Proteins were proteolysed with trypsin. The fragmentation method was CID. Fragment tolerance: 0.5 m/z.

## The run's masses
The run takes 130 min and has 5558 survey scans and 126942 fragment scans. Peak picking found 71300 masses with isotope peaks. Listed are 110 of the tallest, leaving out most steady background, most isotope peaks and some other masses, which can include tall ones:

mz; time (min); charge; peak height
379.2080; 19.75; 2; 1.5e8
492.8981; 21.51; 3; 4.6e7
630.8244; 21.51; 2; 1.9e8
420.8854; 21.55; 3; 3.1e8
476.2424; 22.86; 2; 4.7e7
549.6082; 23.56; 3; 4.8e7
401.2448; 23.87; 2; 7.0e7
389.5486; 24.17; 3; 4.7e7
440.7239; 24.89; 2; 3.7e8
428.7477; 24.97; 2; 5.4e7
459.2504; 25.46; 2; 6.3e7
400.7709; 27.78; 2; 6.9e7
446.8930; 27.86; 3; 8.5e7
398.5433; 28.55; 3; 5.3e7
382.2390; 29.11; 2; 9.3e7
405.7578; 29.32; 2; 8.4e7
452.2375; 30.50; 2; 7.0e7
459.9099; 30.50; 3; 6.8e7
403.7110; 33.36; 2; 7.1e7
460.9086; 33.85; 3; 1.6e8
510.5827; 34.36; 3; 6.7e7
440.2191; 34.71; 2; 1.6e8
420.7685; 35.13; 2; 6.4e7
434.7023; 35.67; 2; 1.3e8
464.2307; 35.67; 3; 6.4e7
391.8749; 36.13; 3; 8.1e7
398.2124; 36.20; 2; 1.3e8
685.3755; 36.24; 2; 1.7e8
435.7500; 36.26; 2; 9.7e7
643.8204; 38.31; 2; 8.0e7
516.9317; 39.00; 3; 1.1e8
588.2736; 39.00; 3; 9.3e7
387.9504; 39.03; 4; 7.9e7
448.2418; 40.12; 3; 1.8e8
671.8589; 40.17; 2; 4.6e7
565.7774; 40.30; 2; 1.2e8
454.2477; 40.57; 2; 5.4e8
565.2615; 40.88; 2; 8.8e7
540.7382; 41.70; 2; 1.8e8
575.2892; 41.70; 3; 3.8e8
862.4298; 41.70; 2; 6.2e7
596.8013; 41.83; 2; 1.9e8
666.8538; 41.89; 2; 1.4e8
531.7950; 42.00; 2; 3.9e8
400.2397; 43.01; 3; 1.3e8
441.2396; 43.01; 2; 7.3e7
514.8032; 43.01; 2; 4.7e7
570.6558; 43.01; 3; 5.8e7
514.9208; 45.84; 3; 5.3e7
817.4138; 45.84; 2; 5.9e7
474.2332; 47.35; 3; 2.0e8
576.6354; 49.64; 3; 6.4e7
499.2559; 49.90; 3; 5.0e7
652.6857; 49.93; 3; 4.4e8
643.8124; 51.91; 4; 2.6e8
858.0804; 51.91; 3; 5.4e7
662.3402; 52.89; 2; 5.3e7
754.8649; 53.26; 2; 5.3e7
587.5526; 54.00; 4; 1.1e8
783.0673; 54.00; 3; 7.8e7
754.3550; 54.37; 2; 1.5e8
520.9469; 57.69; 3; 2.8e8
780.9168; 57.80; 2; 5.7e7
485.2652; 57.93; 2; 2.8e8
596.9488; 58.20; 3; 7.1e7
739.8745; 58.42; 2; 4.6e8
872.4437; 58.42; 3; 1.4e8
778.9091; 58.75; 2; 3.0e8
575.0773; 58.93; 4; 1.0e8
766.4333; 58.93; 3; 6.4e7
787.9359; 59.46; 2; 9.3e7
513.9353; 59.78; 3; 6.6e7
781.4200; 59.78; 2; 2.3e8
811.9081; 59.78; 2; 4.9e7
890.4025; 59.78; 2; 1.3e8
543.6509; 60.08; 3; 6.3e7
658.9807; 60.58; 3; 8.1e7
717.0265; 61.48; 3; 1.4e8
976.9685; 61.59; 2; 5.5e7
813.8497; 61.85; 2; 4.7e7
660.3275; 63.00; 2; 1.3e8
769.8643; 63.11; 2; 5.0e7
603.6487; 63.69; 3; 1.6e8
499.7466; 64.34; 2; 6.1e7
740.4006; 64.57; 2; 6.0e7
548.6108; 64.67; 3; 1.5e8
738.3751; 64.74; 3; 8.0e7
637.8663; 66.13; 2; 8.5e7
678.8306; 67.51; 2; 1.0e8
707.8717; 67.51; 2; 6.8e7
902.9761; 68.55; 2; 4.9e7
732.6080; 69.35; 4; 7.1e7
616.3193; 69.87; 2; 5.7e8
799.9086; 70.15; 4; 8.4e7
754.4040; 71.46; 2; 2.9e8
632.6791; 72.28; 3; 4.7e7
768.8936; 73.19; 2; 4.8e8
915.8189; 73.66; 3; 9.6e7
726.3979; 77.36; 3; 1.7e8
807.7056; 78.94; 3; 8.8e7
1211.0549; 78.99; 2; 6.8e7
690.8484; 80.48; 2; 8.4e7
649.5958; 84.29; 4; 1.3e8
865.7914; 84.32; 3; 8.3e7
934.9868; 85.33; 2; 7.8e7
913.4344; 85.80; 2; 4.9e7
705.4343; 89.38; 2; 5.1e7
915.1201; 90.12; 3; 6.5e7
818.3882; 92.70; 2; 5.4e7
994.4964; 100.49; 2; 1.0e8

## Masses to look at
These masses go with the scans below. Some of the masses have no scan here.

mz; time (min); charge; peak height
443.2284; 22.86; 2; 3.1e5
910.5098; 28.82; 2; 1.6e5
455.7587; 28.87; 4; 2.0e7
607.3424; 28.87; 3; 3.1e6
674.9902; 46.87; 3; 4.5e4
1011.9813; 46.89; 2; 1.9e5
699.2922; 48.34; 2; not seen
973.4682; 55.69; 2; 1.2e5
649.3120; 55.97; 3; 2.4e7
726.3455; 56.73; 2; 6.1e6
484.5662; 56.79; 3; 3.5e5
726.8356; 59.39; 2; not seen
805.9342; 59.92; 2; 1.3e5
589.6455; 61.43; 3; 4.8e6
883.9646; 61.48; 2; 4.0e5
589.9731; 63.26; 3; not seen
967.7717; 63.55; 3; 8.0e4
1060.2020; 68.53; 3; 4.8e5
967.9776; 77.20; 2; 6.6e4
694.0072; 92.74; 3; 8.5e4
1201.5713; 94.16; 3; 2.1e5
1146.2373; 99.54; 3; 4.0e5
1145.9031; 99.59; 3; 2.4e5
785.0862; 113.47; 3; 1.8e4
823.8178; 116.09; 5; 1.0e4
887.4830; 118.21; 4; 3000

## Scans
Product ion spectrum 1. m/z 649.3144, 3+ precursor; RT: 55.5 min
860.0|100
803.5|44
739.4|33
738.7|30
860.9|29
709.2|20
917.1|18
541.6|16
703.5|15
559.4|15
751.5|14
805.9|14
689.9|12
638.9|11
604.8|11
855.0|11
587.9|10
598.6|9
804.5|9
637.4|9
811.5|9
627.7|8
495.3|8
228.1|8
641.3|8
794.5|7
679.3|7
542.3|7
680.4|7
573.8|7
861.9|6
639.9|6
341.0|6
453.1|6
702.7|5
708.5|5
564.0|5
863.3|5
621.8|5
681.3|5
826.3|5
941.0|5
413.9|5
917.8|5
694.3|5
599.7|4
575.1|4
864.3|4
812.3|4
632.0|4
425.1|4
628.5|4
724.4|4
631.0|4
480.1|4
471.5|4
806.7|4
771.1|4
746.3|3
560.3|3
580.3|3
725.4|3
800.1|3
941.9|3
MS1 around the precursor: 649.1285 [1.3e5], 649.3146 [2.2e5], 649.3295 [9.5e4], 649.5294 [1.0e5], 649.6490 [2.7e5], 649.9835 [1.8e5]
Fragment assignments:
228.1  b2
542.3  y4-H2O
638.9  y10++
703.5  y11++
738.7  y12++
803.5  y13++
860.0  y14++
917.1  y15++
Proposed peptides:
1. INLEAEPQDVNYFEHK (fairly confident)

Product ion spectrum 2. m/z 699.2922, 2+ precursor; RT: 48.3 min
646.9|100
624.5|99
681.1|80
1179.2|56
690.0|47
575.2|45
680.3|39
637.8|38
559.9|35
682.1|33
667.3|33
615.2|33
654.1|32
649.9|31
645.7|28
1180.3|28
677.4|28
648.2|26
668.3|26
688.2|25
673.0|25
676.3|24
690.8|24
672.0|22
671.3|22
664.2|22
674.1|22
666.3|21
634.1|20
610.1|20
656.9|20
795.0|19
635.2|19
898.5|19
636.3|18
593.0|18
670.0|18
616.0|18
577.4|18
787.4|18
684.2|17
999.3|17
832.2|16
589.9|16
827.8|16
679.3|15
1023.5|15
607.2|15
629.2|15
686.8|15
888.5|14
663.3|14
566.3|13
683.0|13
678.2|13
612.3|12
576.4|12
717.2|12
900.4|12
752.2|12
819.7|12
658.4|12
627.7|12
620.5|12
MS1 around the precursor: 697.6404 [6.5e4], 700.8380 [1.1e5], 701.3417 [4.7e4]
Fragment assignments:
566.3  y5
681.1  y6
682.1  y6 isotope
690.0  precursor-H2O++
717.2  b8
832.2  b9
1023.5  y10
Proposed peptides:
1. DTASGPSTDSMELS (fairly confident)

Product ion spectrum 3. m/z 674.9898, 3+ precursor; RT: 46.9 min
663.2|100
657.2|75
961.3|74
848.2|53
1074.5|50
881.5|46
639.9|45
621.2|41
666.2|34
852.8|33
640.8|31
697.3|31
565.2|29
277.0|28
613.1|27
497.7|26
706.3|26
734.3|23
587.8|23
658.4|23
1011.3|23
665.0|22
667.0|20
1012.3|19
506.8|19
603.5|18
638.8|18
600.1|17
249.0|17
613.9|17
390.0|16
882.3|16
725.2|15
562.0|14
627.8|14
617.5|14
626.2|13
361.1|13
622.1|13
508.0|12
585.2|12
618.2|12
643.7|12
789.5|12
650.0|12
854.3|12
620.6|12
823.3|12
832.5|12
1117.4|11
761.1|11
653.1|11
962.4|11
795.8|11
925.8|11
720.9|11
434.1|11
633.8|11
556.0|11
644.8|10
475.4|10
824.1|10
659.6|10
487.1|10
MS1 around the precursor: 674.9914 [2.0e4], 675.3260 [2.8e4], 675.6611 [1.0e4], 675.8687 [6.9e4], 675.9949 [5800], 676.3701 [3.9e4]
Fragment assignments:
361.1  y3
556.0  y10++
565.2  y5
585.2  b13++ or a7
613.1  b7
650.0  b14++
657.2  y12++
720.9  b15-H2O++
725.2  y6
854.3  y7
881.5  b18++
1011.3  b11
Proposed peptides:
1. SGVGPSQPTTVGTEC[+57.0215]GFVSR (fairly confident)

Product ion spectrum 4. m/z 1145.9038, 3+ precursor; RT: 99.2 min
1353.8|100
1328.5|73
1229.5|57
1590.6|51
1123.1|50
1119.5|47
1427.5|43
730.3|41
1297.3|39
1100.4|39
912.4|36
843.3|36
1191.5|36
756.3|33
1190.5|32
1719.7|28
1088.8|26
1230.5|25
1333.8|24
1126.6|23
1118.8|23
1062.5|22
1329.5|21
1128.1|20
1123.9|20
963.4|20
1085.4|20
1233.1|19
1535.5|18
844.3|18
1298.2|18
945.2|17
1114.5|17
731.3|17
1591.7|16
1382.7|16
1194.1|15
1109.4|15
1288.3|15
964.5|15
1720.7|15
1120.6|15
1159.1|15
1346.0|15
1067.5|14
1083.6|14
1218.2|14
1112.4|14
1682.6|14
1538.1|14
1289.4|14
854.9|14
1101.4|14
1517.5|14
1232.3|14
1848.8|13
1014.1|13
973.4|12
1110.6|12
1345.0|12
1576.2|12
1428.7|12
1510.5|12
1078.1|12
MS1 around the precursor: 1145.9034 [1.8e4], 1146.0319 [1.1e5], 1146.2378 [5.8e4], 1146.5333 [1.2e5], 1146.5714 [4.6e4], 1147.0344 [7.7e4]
Fragment assignments:
730.3  y7
731.3  y7 isotope
843.3  y8
844.3  y8 isotope
1114.5  b20-H2O++
1119.5  y10
1120.6  y10 isotope
1159.1  b21++
1190.5  y11
1233.1  b22++
1297.3  b23++
1353.8  b24++
1538.1  b28++
1682.6  b15
Proposed peptides:
1. SAIRDNNPVVMLENELMYGVAFELPAEAQSK (fairly confident)

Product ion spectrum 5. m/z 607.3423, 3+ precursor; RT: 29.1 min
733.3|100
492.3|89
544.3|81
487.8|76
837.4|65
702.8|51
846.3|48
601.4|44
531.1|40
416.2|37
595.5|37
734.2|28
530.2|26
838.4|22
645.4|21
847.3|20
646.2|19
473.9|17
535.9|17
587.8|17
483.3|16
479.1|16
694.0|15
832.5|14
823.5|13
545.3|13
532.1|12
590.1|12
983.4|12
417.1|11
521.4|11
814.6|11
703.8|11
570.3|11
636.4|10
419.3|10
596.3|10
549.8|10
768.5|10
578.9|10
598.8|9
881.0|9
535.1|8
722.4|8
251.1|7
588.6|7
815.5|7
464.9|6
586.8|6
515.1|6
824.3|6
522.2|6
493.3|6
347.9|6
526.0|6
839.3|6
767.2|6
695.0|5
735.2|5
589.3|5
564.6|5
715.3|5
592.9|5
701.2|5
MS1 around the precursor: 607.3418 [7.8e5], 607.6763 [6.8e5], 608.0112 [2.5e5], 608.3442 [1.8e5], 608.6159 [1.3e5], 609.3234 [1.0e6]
Fragment assignments:
416.2  y3
417.1  y3 isotope
419.3  b7++
483.3  y8-H2O++
487.8  b8++
492.3  y8++
531.1  y4
532.1  y4 isotope
544.3  b9++
549.8  y9++
578.9  b10-H2O++
587.8  b10++
601.4  precursor-H2O+++
636.4  b11-H2O++
645.4  b11++
646.2  y5
694.0  b12-H2O++
702.8  b12++
715.3  y6-H2O
722.4  b6
733.3  y6
734.2  y6 isotope
768.5  y13++
823.5  b14++ or y14-H2O++
832.5  y14++
837.4  b7
838.4  b7 isotope
846.3  y7
847.3  y7 isotope
983.4  y8
Proposed peptides:
1. RKPLNIDHLSDDKLR (confident)

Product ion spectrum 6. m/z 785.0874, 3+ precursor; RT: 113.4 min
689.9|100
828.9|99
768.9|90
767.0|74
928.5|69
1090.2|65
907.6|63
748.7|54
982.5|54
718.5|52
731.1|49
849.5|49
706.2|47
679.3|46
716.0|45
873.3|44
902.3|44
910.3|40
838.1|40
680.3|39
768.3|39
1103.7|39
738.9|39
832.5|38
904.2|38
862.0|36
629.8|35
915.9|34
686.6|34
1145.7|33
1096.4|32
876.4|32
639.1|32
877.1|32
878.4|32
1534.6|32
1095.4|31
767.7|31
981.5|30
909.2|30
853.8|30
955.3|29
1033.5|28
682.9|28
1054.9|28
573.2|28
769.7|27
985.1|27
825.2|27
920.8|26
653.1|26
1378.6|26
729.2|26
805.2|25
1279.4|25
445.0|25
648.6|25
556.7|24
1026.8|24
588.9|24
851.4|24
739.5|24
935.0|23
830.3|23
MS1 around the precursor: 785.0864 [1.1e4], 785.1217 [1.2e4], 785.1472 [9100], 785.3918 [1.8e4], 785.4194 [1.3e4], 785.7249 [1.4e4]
Fragment assignments:
573.2  b11++
629.8  b12++
679.3  y5
686.6  b13++
718.5  y12++
729.2  b14-H2O++
805.2  b8
838.1  b16++
876.4  y15++
982.5  y8
1033.5  b19++
1090.2  b20++
1095.4  y9
1145.7  b11
Proposed peptides:
1. TQTGNTTTINIIICTVDYLLR (fairly confident)

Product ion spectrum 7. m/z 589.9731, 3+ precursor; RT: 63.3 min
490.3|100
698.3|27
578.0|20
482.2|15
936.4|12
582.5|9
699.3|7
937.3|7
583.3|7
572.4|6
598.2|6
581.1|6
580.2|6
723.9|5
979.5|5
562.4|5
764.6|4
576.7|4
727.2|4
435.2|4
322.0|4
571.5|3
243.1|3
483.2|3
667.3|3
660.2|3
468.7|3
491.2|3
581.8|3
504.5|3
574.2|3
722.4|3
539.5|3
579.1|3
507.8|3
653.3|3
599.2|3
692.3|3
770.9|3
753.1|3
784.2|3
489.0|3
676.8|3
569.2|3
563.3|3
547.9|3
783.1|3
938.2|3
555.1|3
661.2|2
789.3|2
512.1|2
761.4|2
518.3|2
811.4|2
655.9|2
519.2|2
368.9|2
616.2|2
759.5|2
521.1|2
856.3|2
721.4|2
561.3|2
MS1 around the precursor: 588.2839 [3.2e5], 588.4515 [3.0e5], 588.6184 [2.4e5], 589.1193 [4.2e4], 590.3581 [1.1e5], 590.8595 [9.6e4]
Fragment assignments:
322.0  y2
435.2  y3
580.2  y4-H2O
598.2  y4
599.2  y4 isotope
653.3  b6
667.3  b12++
723.9  b13++
727.2  y5
761.4  y13++
856.3  y6
Proposed peptides:
1. FVVHGLTTGEQ[+0.9840]YIFR (fairly confident)

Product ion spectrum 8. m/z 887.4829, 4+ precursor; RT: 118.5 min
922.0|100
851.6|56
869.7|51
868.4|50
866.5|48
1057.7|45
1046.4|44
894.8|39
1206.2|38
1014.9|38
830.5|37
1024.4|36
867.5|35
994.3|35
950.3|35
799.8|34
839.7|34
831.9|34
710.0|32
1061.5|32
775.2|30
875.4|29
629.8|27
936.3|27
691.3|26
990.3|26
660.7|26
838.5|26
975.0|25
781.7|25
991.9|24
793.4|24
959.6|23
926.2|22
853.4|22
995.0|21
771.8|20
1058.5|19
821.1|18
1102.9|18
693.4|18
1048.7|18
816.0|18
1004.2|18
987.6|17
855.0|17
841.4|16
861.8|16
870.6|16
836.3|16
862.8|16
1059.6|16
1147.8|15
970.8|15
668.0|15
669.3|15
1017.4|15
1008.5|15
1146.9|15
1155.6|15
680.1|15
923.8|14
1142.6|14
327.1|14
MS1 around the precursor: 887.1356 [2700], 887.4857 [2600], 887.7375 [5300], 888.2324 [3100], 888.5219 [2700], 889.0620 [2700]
Fragment assignments:
793.4  a8
799.8  y22+++
838.5  b17++
851.6  y15++
861.8  y24+++
894.8  b18++
923.8  b19++
1057.7  y19++
1147.8  y10
Proposed peptides:
1. NDLAHGVNSGQGLGIEIIGTLQLVLCVLATTDRR (leaning)

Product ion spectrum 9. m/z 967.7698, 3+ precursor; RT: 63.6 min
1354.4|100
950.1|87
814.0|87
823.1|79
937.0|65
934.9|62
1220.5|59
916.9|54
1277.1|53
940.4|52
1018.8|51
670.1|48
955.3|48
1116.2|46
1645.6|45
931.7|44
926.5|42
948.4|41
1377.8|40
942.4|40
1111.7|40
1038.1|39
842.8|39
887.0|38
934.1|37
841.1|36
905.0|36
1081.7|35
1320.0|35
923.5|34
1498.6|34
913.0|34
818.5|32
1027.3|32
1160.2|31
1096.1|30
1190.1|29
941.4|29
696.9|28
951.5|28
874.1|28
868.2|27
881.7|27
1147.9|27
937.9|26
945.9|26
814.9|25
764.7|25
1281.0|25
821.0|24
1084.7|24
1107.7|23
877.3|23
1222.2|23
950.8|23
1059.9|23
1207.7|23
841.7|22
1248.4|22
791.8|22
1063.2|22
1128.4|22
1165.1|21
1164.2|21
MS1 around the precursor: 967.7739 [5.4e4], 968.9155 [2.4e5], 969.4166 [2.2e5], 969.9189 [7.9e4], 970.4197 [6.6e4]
Fragment assignments:
670.1  y6
841.7  b17++
1063.2  b11
1160.2  b22++
1164.2  b12
1220.5  y10
1277.1  b24++
1377.8  b26++
Proposed peptides:
1. ATN[+0.9840]HGVGQAILTSTESLC[+57.0215]C[+57.0215]ETSSFSDK (doubtful)
2. ATNHGVGQ[+0.9840]AILTSTESLC[+57.0215]C[+57.0215]ETSSFSDK (doubtful)
3. ATNHGVGQAILTSTESLC[+57.0215]C[+57.0215]ETSSFSDK isolated at M+1 (doubtful)

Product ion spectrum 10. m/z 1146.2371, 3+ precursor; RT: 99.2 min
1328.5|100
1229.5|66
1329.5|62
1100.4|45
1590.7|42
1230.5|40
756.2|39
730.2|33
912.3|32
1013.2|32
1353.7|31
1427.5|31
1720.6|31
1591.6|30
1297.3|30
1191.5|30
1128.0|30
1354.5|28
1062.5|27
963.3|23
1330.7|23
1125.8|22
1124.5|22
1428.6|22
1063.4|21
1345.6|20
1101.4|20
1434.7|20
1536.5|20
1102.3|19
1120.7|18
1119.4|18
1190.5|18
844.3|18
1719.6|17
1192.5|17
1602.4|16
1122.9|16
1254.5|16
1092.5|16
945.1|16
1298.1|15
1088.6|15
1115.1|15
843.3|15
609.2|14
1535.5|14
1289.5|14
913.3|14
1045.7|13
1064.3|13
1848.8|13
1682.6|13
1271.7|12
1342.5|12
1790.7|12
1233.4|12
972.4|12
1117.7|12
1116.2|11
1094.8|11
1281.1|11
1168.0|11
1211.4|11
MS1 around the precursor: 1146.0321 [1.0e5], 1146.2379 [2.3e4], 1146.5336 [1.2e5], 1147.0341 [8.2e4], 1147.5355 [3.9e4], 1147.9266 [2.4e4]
Fragment assignments:
730.2  y7
843.3  y8
972.4  y9
1045.7  b18++
1119.4  y10
1190.5  y11
1271.7  y12-H2O
1289.5  y12
1297.3  b23++
1353.7  b24++
Proposed peptides:
1. SAIRDNNPVVMLENELMYGVAFELPAEAQSK isolated at M+1 (leaning)

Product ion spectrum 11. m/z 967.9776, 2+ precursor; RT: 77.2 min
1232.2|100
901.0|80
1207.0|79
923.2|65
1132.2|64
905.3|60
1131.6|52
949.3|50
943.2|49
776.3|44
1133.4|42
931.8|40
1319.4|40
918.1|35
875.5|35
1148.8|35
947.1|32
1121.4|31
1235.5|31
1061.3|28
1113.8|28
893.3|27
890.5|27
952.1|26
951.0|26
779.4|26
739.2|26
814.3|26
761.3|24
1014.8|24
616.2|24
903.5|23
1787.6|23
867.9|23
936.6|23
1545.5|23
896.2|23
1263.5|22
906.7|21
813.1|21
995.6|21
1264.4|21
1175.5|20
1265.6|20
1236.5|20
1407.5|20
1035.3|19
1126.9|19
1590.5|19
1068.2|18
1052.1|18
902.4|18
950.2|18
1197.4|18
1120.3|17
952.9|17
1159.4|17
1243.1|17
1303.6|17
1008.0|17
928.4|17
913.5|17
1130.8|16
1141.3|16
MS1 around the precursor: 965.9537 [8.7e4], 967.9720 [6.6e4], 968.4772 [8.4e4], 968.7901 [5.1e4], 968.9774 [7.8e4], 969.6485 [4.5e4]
Fragment assignments:
616.2  y6
776.3  y7
875.5  y8
1035.3  y9
1148.8  y10
1159.4  b10
1235.5  y11
1236.5  y11 isotope
1319.4  b11
1590.5  b14
Proposed peptides:
1. VLDVLC[+57.0215]SLC[+57.0215]VC[+57.0215]N[+0.9840]GVAVR (leaning)

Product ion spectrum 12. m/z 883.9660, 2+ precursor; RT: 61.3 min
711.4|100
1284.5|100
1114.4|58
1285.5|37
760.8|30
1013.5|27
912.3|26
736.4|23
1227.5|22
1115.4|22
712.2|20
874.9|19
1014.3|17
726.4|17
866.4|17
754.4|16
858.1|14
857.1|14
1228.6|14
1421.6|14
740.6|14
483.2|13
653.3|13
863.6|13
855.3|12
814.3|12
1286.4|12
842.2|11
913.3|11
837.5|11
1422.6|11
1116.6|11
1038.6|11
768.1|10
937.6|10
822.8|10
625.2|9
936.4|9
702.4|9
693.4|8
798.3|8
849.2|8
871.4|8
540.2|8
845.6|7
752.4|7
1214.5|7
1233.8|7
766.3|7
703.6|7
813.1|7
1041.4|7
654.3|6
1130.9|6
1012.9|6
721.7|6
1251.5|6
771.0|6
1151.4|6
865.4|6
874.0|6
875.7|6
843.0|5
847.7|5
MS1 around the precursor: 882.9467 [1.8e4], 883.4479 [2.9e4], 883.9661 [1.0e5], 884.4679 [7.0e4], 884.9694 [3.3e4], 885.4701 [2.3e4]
Fragment assignments:
483.2  b4
540.2  b5
625.2  a6
653.3  b6
654.3  b6 isotope
702.4  y12-H2O++
711.4  y12++
726.4  y5
754.4  b7
760.8  y13++
855.3  y6
874.9  precursor-H2O++
912.3  y7 or b9
1013.5  y8
1014.3  y8 isotope
1041.4  b10
1114.4  y9
1115.4  y9 isotope
1151.4  b11-H2O
1227.5  y10
1228.6  y10 isotope
1284.5  y11
1285.5  y11 isotope
1421.6  y12
1422.6  y12 isotope
Proposed peptides:
1. FVVHGLTTGEQYIFR (confident)

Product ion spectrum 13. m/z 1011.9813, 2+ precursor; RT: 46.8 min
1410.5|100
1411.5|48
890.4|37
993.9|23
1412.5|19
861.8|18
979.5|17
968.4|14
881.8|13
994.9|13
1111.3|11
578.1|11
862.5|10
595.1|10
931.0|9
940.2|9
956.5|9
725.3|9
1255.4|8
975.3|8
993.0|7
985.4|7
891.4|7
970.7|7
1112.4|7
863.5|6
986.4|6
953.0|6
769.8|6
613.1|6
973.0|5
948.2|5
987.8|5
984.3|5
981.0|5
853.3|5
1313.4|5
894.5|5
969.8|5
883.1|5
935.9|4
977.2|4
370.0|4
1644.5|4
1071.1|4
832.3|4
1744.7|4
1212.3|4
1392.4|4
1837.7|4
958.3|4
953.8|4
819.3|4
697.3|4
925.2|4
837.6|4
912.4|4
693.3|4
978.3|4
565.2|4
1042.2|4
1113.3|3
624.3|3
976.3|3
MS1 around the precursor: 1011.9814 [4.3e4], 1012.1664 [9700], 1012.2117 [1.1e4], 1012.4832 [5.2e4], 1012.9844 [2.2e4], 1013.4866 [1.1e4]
Same neutral mass as scan 3, in a different charge state and at about the same time. Shared peaks include scan 3's b7, y5 and y6.
Fragment assignments:
370.0  a5
565.2  y5
595.1  b7-H2O
613.1  b7
693.3  b8-NH3
725.3  y6
769.8  y14++
861.8  y16++
890.4  y17++
894.5  b10-H2O
912.4  b10
931.0  y18-H2O++
940.2  y18++
968.4  y19++
1111.3  y10
1112.4  y10 isotope
1212.3  y11
1313.4  y12
1392.4  y13-H2O
1410.5  y13
1411.5  y13 isotope
1644.5  b17-H2O
1744.7  b18-NH3
Proposed peptides:
1. SGVGPSQPTTVGTEC[+57.0215]GFVSR (confident)

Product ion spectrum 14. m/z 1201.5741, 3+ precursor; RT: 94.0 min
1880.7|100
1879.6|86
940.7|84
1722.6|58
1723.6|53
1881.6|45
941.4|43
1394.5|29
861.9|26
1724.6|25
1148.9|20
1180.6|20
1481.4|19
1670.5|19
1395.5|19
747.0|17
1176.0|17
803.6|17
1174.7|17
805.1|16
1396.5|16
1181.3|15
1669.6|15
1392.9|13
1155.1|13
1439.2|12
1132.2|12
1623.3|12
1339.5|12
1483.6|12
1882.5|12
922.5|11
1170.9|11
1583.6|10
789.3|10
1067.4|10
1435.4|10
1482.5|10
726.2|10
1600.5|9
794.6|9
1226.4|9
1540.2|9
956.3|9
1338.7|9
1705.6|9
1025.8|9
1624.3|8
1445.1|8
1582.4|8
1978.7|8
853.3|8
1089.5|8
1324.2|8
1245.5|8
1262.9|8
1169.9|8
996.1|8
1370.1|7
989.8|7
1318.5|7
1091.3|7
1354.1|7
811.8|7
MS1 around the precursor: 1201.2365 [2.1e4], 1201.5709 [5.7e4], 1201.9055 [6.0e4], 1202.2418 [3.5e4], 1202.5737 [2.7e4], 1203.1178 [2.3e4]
Fragment assignments:
726.2  b12++
861.9  b15++
940.7  y16++
989.8  y17++
996.1  b8
1025.8  y18++
1091.3  b9-H2O
1132.2  y20++
1339.5  b24++
1394.5  y11
1395.5  y11 isotope
1481.4  y12
1482.5  y12 isotope
1582.4  y13
1669.6  y14
1670.5  y14 isotope
1722.6  b15
1723.6  b15 isotope
1879.6  y16
1880.7  y16 isotope
1978.7  y17
Proposed peptides:
1. EGREFDYVINDLTAVPISTSPEEDSTWDFLR isolated at M+1 (doubtful)

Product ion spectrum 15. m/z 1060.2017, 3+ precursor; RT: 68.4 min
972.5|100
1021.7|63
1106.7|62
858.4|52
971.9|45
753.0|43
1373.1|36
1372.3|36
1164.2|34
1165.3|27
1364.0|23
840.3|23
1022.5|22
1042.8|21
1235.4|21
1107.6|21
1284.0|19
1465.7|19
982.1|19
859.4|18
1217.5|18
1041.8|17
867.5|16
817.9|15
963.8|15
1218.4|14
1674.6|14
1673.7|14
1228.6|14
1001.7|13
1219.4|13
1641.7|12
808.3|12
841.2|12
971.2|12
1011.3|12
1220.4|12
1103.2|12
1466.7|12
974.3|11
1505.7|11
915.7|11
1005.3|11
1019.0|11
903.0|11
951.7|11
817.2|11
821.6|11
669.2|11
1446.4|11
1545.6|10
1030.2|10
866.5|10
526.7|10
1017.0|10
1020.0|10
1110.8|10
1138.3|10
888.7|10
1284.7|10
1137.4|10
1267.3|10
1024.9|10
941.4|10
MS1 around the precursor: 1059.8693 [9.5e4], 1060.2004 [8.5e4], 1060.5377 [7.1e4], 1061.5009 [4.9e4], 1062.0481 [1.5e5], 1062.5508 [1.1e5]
Fragment assignments:
526.7  y9++
753.0  y13++
817.2  y14++
840.3  y7
841.2  y7 isotope
941.4  b17-H2O++
972.5  y17++
1005.3  b9-H2O
1021.7  y18++
1103.2  b20-H2O++
1106.7  y20++
1164.2  y21++
1217.5  b11-H2O
1218.4  b11-H2O isotope
1235.4  b11
1372.3  y24++
1373.1  b25-NH3++ or b25-H2O++
1673.7  b15
1674.6  b15 isotope
Proposed peptides:
1. YASIC[+57.0215]QQN[+0.9840]GIVPIVEPEILPDGDHDLKR isolated at M+1 (fairly confident)

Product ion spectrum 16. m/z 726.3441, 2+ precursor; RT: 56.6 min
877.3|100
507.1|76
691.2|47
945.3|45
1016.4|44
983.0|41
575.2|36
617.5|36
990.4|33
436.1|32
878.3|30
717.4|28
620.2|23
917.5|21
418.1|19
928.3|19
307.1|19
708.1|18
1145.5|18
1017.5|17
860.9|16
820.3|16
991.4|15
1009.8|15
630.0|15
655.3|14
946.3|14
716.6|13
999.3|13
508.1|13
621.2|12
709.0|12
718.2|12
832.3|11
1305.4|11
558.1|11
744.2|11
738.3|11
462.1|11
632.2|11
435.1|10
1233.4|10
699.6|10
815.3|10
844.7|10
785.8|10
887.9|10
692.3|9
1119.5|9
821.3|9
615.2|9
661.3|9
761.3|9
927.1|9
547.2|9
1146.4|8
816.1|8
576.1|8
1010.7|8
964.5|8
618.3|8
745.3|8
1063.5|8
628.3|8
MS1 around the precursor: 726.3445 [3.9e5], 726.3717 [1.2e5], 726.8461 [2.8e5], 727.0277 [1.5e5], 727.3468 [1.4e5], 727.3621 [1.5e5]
Fragment assignments:
307.1  y2
418.1  y3-H2O
436.1  y3
462.1  b4
507.1  y4
508.1  y4 isotope
547.2  a5
558.1  b5-NH3
575.2  b5
576.1  b5 isotope
615.2  b6-NH3
617.5  y11++
620.2  y5
621.2  y5 isotope
632.2  b6
691.2  y6
692.3  y6 isotope
717.4  precursor-H2O++
744.2  b7-NH3
761.3  b7
815.3  b8-NH3
820.3  y7
821.3  y7 isotope
832.3  b8
877.3  y8
878.3  y8 isotope
928.3  b9-NH3
945.3  b9
946.3  b9 isotope
990.4  y9
991.4  y9 isotope
999.3  b10-NH3
1016.4  b10
1017.5  b10 isotope
1119.5  y10
1145.5  b11
1146.4  b11 isotope
1233.4  y11
1305.4  b12
Proposed peptides:
1. AFNELGEALAEC[+57.0215]K (confident)

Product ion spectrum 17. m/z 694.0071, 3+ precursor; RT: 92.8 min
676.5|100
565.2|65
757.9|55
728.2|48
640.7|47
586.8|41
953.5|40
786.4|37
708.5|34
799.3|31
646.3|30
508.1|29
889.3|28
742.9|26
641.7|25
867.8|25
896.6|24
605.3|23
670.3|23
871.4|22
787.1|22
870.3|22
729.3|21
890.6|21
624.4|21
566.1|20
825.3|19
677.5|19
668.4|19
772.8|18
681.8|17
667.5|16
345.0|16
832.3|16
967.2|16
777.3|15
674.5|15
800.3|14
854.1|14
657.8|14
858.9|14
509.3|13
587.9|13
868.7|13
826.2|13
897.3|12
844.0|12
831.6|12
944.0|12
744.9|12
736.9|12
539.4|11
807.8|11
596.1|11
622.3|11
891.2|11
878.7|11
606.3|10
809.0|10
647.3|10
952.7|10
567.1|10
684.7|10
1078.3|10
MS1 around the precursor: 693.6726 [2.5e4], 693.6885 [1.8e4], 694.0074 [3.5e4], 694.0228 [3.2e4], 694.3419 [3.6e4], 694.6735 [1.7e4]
Fragment assignments: no assignments
Proposed peptides: unassigned

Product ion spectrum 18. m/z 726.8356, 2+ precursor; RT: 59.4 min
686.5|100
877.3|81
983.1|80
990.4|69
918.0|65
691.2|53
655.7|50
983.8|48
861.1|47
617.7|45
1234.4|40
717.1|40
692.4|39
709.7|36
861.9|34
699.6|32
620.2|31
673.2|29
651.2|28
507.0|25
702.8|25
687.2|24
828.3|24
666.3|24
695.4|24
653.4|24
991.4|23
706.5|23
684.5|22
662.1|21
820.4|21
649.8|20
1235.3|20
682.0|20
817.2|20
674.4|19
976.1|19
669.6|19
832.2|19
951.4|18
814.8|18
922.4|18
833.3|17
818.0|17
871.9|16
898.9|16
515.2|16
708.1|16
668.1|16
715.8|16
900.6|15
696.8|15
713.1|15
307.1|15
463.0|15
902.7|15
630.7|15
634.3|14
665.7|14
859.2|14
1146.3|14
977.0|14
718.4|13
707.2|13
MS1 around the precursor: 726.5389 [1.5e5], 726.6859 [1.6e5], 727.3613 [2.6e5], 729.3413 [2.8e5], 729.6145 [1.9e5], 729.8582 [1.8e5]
Against scan 16, the neutral mass is about 0.98 Da heavier. Shared peaks include that scan's y2, y4, y5, y6, y7, y8, y9 and y11++.
Fragment assignments:
307.1  y2
463.0  b4
507.0  y4
617.7  y11++
620.2  y5
691.2  y6
820.4  y7
877.3  y8
990.4  y9
991.4  y9 isotope
1234.4  y11
1235.3  y11 isotope
Proposed peptides:
1. AFN[+0.9840]ELGEALAEC[+57.0215]K (fairly confident)

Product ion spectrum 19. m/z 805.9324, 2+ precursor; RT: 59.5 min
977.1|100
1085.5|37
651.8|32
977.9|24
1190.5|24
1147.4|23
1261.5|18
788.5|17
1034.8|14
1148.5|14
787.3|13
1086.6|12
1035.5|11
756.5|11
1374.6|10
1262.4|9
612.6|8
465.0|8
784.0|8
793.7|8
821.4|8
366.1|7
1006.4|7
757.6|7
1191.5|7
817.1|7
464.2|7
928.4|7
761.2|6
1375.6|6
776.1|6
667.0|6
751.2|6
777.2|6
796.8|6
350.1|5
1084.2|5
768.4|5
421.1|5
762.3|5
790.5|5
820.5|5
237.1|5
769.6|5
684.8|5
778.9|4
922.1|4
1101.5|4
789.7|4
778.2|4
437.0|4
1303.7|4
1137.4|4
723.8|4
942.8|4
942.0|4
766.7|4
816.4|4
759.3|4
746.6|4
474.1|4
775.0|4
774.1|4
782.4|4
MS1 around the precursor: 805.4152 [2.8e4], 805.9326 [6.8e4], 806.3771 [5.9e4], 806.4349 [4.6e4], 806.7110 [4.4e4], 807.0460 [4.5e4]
Fragment assignments:
237.1  b2
350.1  b3
464.2  b4
474.1  y4
756.5  y13++
796.8  precursor-H2O++
1137.4  b10
1147.4  y10
1148.5  y10 isotope
1261.5  y11
1262.4  y11 isotope
1374.6  y12
1375.6  y12 isotope
Proposed peptides:
1. VHINPNSLFDVQ[+0.9840]VK (tentative)

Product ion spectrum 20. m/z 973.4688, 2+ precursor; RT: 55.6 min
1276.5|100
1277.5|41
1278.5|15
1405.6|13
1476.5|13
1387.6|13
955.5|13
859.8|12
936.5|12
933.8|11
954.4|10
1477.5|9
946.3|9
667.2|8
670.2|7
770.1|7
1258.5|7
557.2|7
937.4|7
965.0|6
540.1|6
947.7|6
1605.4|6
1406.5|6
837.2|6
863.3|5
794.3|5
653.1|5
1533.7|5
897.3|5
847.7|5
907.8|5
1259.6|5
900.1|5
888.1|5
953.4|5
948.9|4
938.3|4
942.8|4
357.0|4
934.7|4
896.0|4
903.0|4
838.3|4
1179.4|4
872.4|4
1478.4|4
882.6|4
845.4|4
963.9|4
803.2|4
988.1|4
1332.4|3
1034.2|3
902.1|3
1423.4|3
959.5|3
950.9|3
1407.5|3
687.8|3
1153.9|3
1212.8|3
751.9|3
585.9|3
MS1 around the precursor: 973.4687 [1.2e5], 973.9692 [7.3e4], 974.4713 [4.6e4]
Fragment assignments:
653.1  b6-NH3
670.2  b6
803.2  y13++
837.2  y6
838.3  y6 isotope
859.8  y14++
936.5  y7
937.4  y7 isotope
1179.4  y9
1258.5  y10-H2O
1259.6  y10-H2O isotope
1276.5  y10
1277.5  y10 isotope
1387.6  y11-H2O
1405.6  y11
1406.5  y11 isotope
1476.5  y12
1477.5  y12 isotope
1533.7  b13
Proposed peptides:
1. INLEAEPQDVNYFEHK (confident)

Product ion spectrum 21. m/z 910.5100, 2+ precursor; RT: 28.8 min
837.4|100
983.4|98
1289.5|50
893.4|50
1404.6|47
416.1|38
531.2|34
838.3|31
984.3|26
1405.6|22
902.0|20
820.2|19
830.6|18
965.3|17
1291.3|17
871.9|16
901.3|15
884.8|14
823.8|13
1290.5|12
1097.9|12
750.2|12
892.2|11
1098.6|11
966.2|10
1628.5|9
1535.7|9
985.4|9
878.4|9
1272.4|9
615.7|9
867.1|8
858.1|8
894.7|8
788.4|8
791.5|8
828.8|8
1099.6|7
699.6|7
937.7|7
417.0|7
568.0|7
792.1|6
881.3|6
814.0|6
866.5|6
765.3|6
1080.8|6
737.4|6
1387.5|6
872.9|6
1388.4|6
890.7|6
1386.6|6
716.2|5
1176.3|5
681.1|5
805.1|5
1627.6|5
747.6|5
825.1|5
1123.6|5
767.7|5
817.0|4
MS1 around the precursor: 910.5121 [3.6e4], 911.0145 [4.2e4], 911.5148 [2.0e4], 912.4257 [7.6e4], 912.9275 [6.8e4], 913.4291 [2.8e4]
Same neutral mass as scan 5, at another charge and at about the same time. Shared peaks include that scan's b7, y3, y4 and y8.
Fragment assignments:
416.1  y3
417.0  y3 isotope
531.2  y4
716.2  y6-NH3
820.2  b7-NH3
837.4  b7
838.3  b7 isotope
901.3  precursor-H2O++
965.3  y8-H2O
966.2  y8-H2O isotope
983.4  y8
984.3  y8 isotope
1289.5  b11
1290.5  b11 isotope
1386.6  b12-H2O
1387.5  b12-NH3
1388.4  b12-NH3 isotope
1404.6  b12
1405.6  b12 isotope
1535.7  y13
Proposed peptides:
1. RKPLNIDHLSDDKLR (fairly confident)

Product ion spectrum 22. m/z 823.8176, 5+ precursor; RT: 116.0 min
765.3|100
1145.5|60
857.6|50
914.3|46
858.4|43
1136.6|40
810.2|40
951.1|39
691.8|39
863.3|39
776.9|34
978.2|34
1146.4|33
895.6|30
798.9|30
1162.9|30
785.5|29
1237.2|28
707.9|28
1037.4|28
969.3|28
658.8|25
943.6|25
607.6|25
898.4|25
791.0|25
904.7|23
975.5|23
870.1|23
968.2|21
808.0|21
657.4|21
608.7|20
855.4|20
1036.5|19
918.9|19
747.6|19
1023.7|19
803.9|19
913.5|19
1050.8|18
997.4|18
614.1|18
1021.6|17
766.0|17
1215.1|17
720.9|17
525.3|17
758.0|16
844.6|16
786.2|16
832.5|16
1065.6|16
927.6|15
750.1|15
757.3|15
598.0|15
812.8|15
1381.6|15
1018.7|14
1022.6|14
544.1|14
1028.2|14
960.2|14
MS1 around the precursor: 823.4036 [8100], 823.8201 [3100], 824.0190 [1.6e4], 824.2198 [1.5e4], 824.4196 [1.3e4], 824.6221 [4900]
Fragment assignments:
525.3  y5
785.5  y7
857.6  y16++
914.3  y17++
978.2  y26+++ or y18++
1037.4  b10-H2O or b18++
1145.5  b20++
1237.2  b22++
Proposed peptides:
1. LEEVSPDVVSQVLHYLYTSEIALDEASVQDLFAAAHR (fairly confident)

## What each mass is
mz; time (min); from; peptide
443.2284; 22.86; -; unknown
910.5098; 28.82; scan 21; RKPLNIDHLSDDKLR
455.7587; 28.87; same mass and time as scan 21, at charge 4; RKPLNIDHLSDDKLR
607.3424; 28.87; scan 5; RKPLNIDHLSDDKLR
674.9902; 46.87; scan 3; SGVGPSQPTTVGTEC[+57.0215]GFVSR
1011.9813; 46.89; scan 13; SGVGPSQPTTVGTEC[+57.0215]GFVSR
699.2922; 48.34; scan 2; DTASGPSTDSMELS
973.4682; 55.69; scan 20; INLEAEPQDVNYFEHK
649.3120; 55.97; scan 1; INLEAEPQDVNYFEHK
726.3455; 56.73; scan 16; AFNELGEALAEC[+57.0215]K
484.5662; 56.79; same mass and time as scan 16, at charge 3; AFNELGEALAEC[+57.0215]K
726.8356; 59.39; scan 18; AFN[+0.9840]ELGEALAEC[+57.0215]K
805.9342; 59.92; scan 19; VHINPNSLFDVQ[+0.9840]VK (uncertain)
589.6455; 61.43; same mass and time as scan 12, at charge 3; FVVHGLTTGEQYIFR
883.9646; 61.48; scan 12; FVVHGLTTGEQYIFR
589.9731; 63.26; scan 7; FVVHGLTTGEQ[+0.9840]YIFR
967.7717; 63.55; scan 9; ATN[+0.9840]HGVGQAILTSTESLC[+57.0215]C[+57.0215]ETSSFSDK (only a guess)
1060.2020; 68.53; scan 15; YASIC[+57.0215]QQN[+0.9840]GIVPIVEPEILPDGDHDLKR isolated at M+1
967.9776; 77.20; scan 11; VLDVLC[+57.0215]SLC[+57.0215]VC[+57.0215]N[+0.9840]GVAVR (uncertain)
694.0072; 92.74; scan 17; unknown
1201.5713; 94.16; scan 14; EGREFDYVINDLTAVPISTSPEEDSTWDFLR isolated at M+1 (only a guess)
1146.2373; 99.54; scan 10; SAIRDNNPVVMLENELMYGVAFELPAEAQSK isolated at M+1 (uncertain)
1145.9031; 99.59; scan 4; SAIRDNNPVVMLENELMYGVAFELPAEAQSK
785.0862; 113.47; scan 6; TQTGNTTTINIIICTVDYLLR
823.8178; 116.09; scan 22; LEEVSPDVVSQVLHYLYTSEIALDEASVQDLFAAAHR
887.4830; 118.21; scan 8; NDLAHGVNSGQGLGIEIIGTLQLVLCVLATTDRR (uncertain)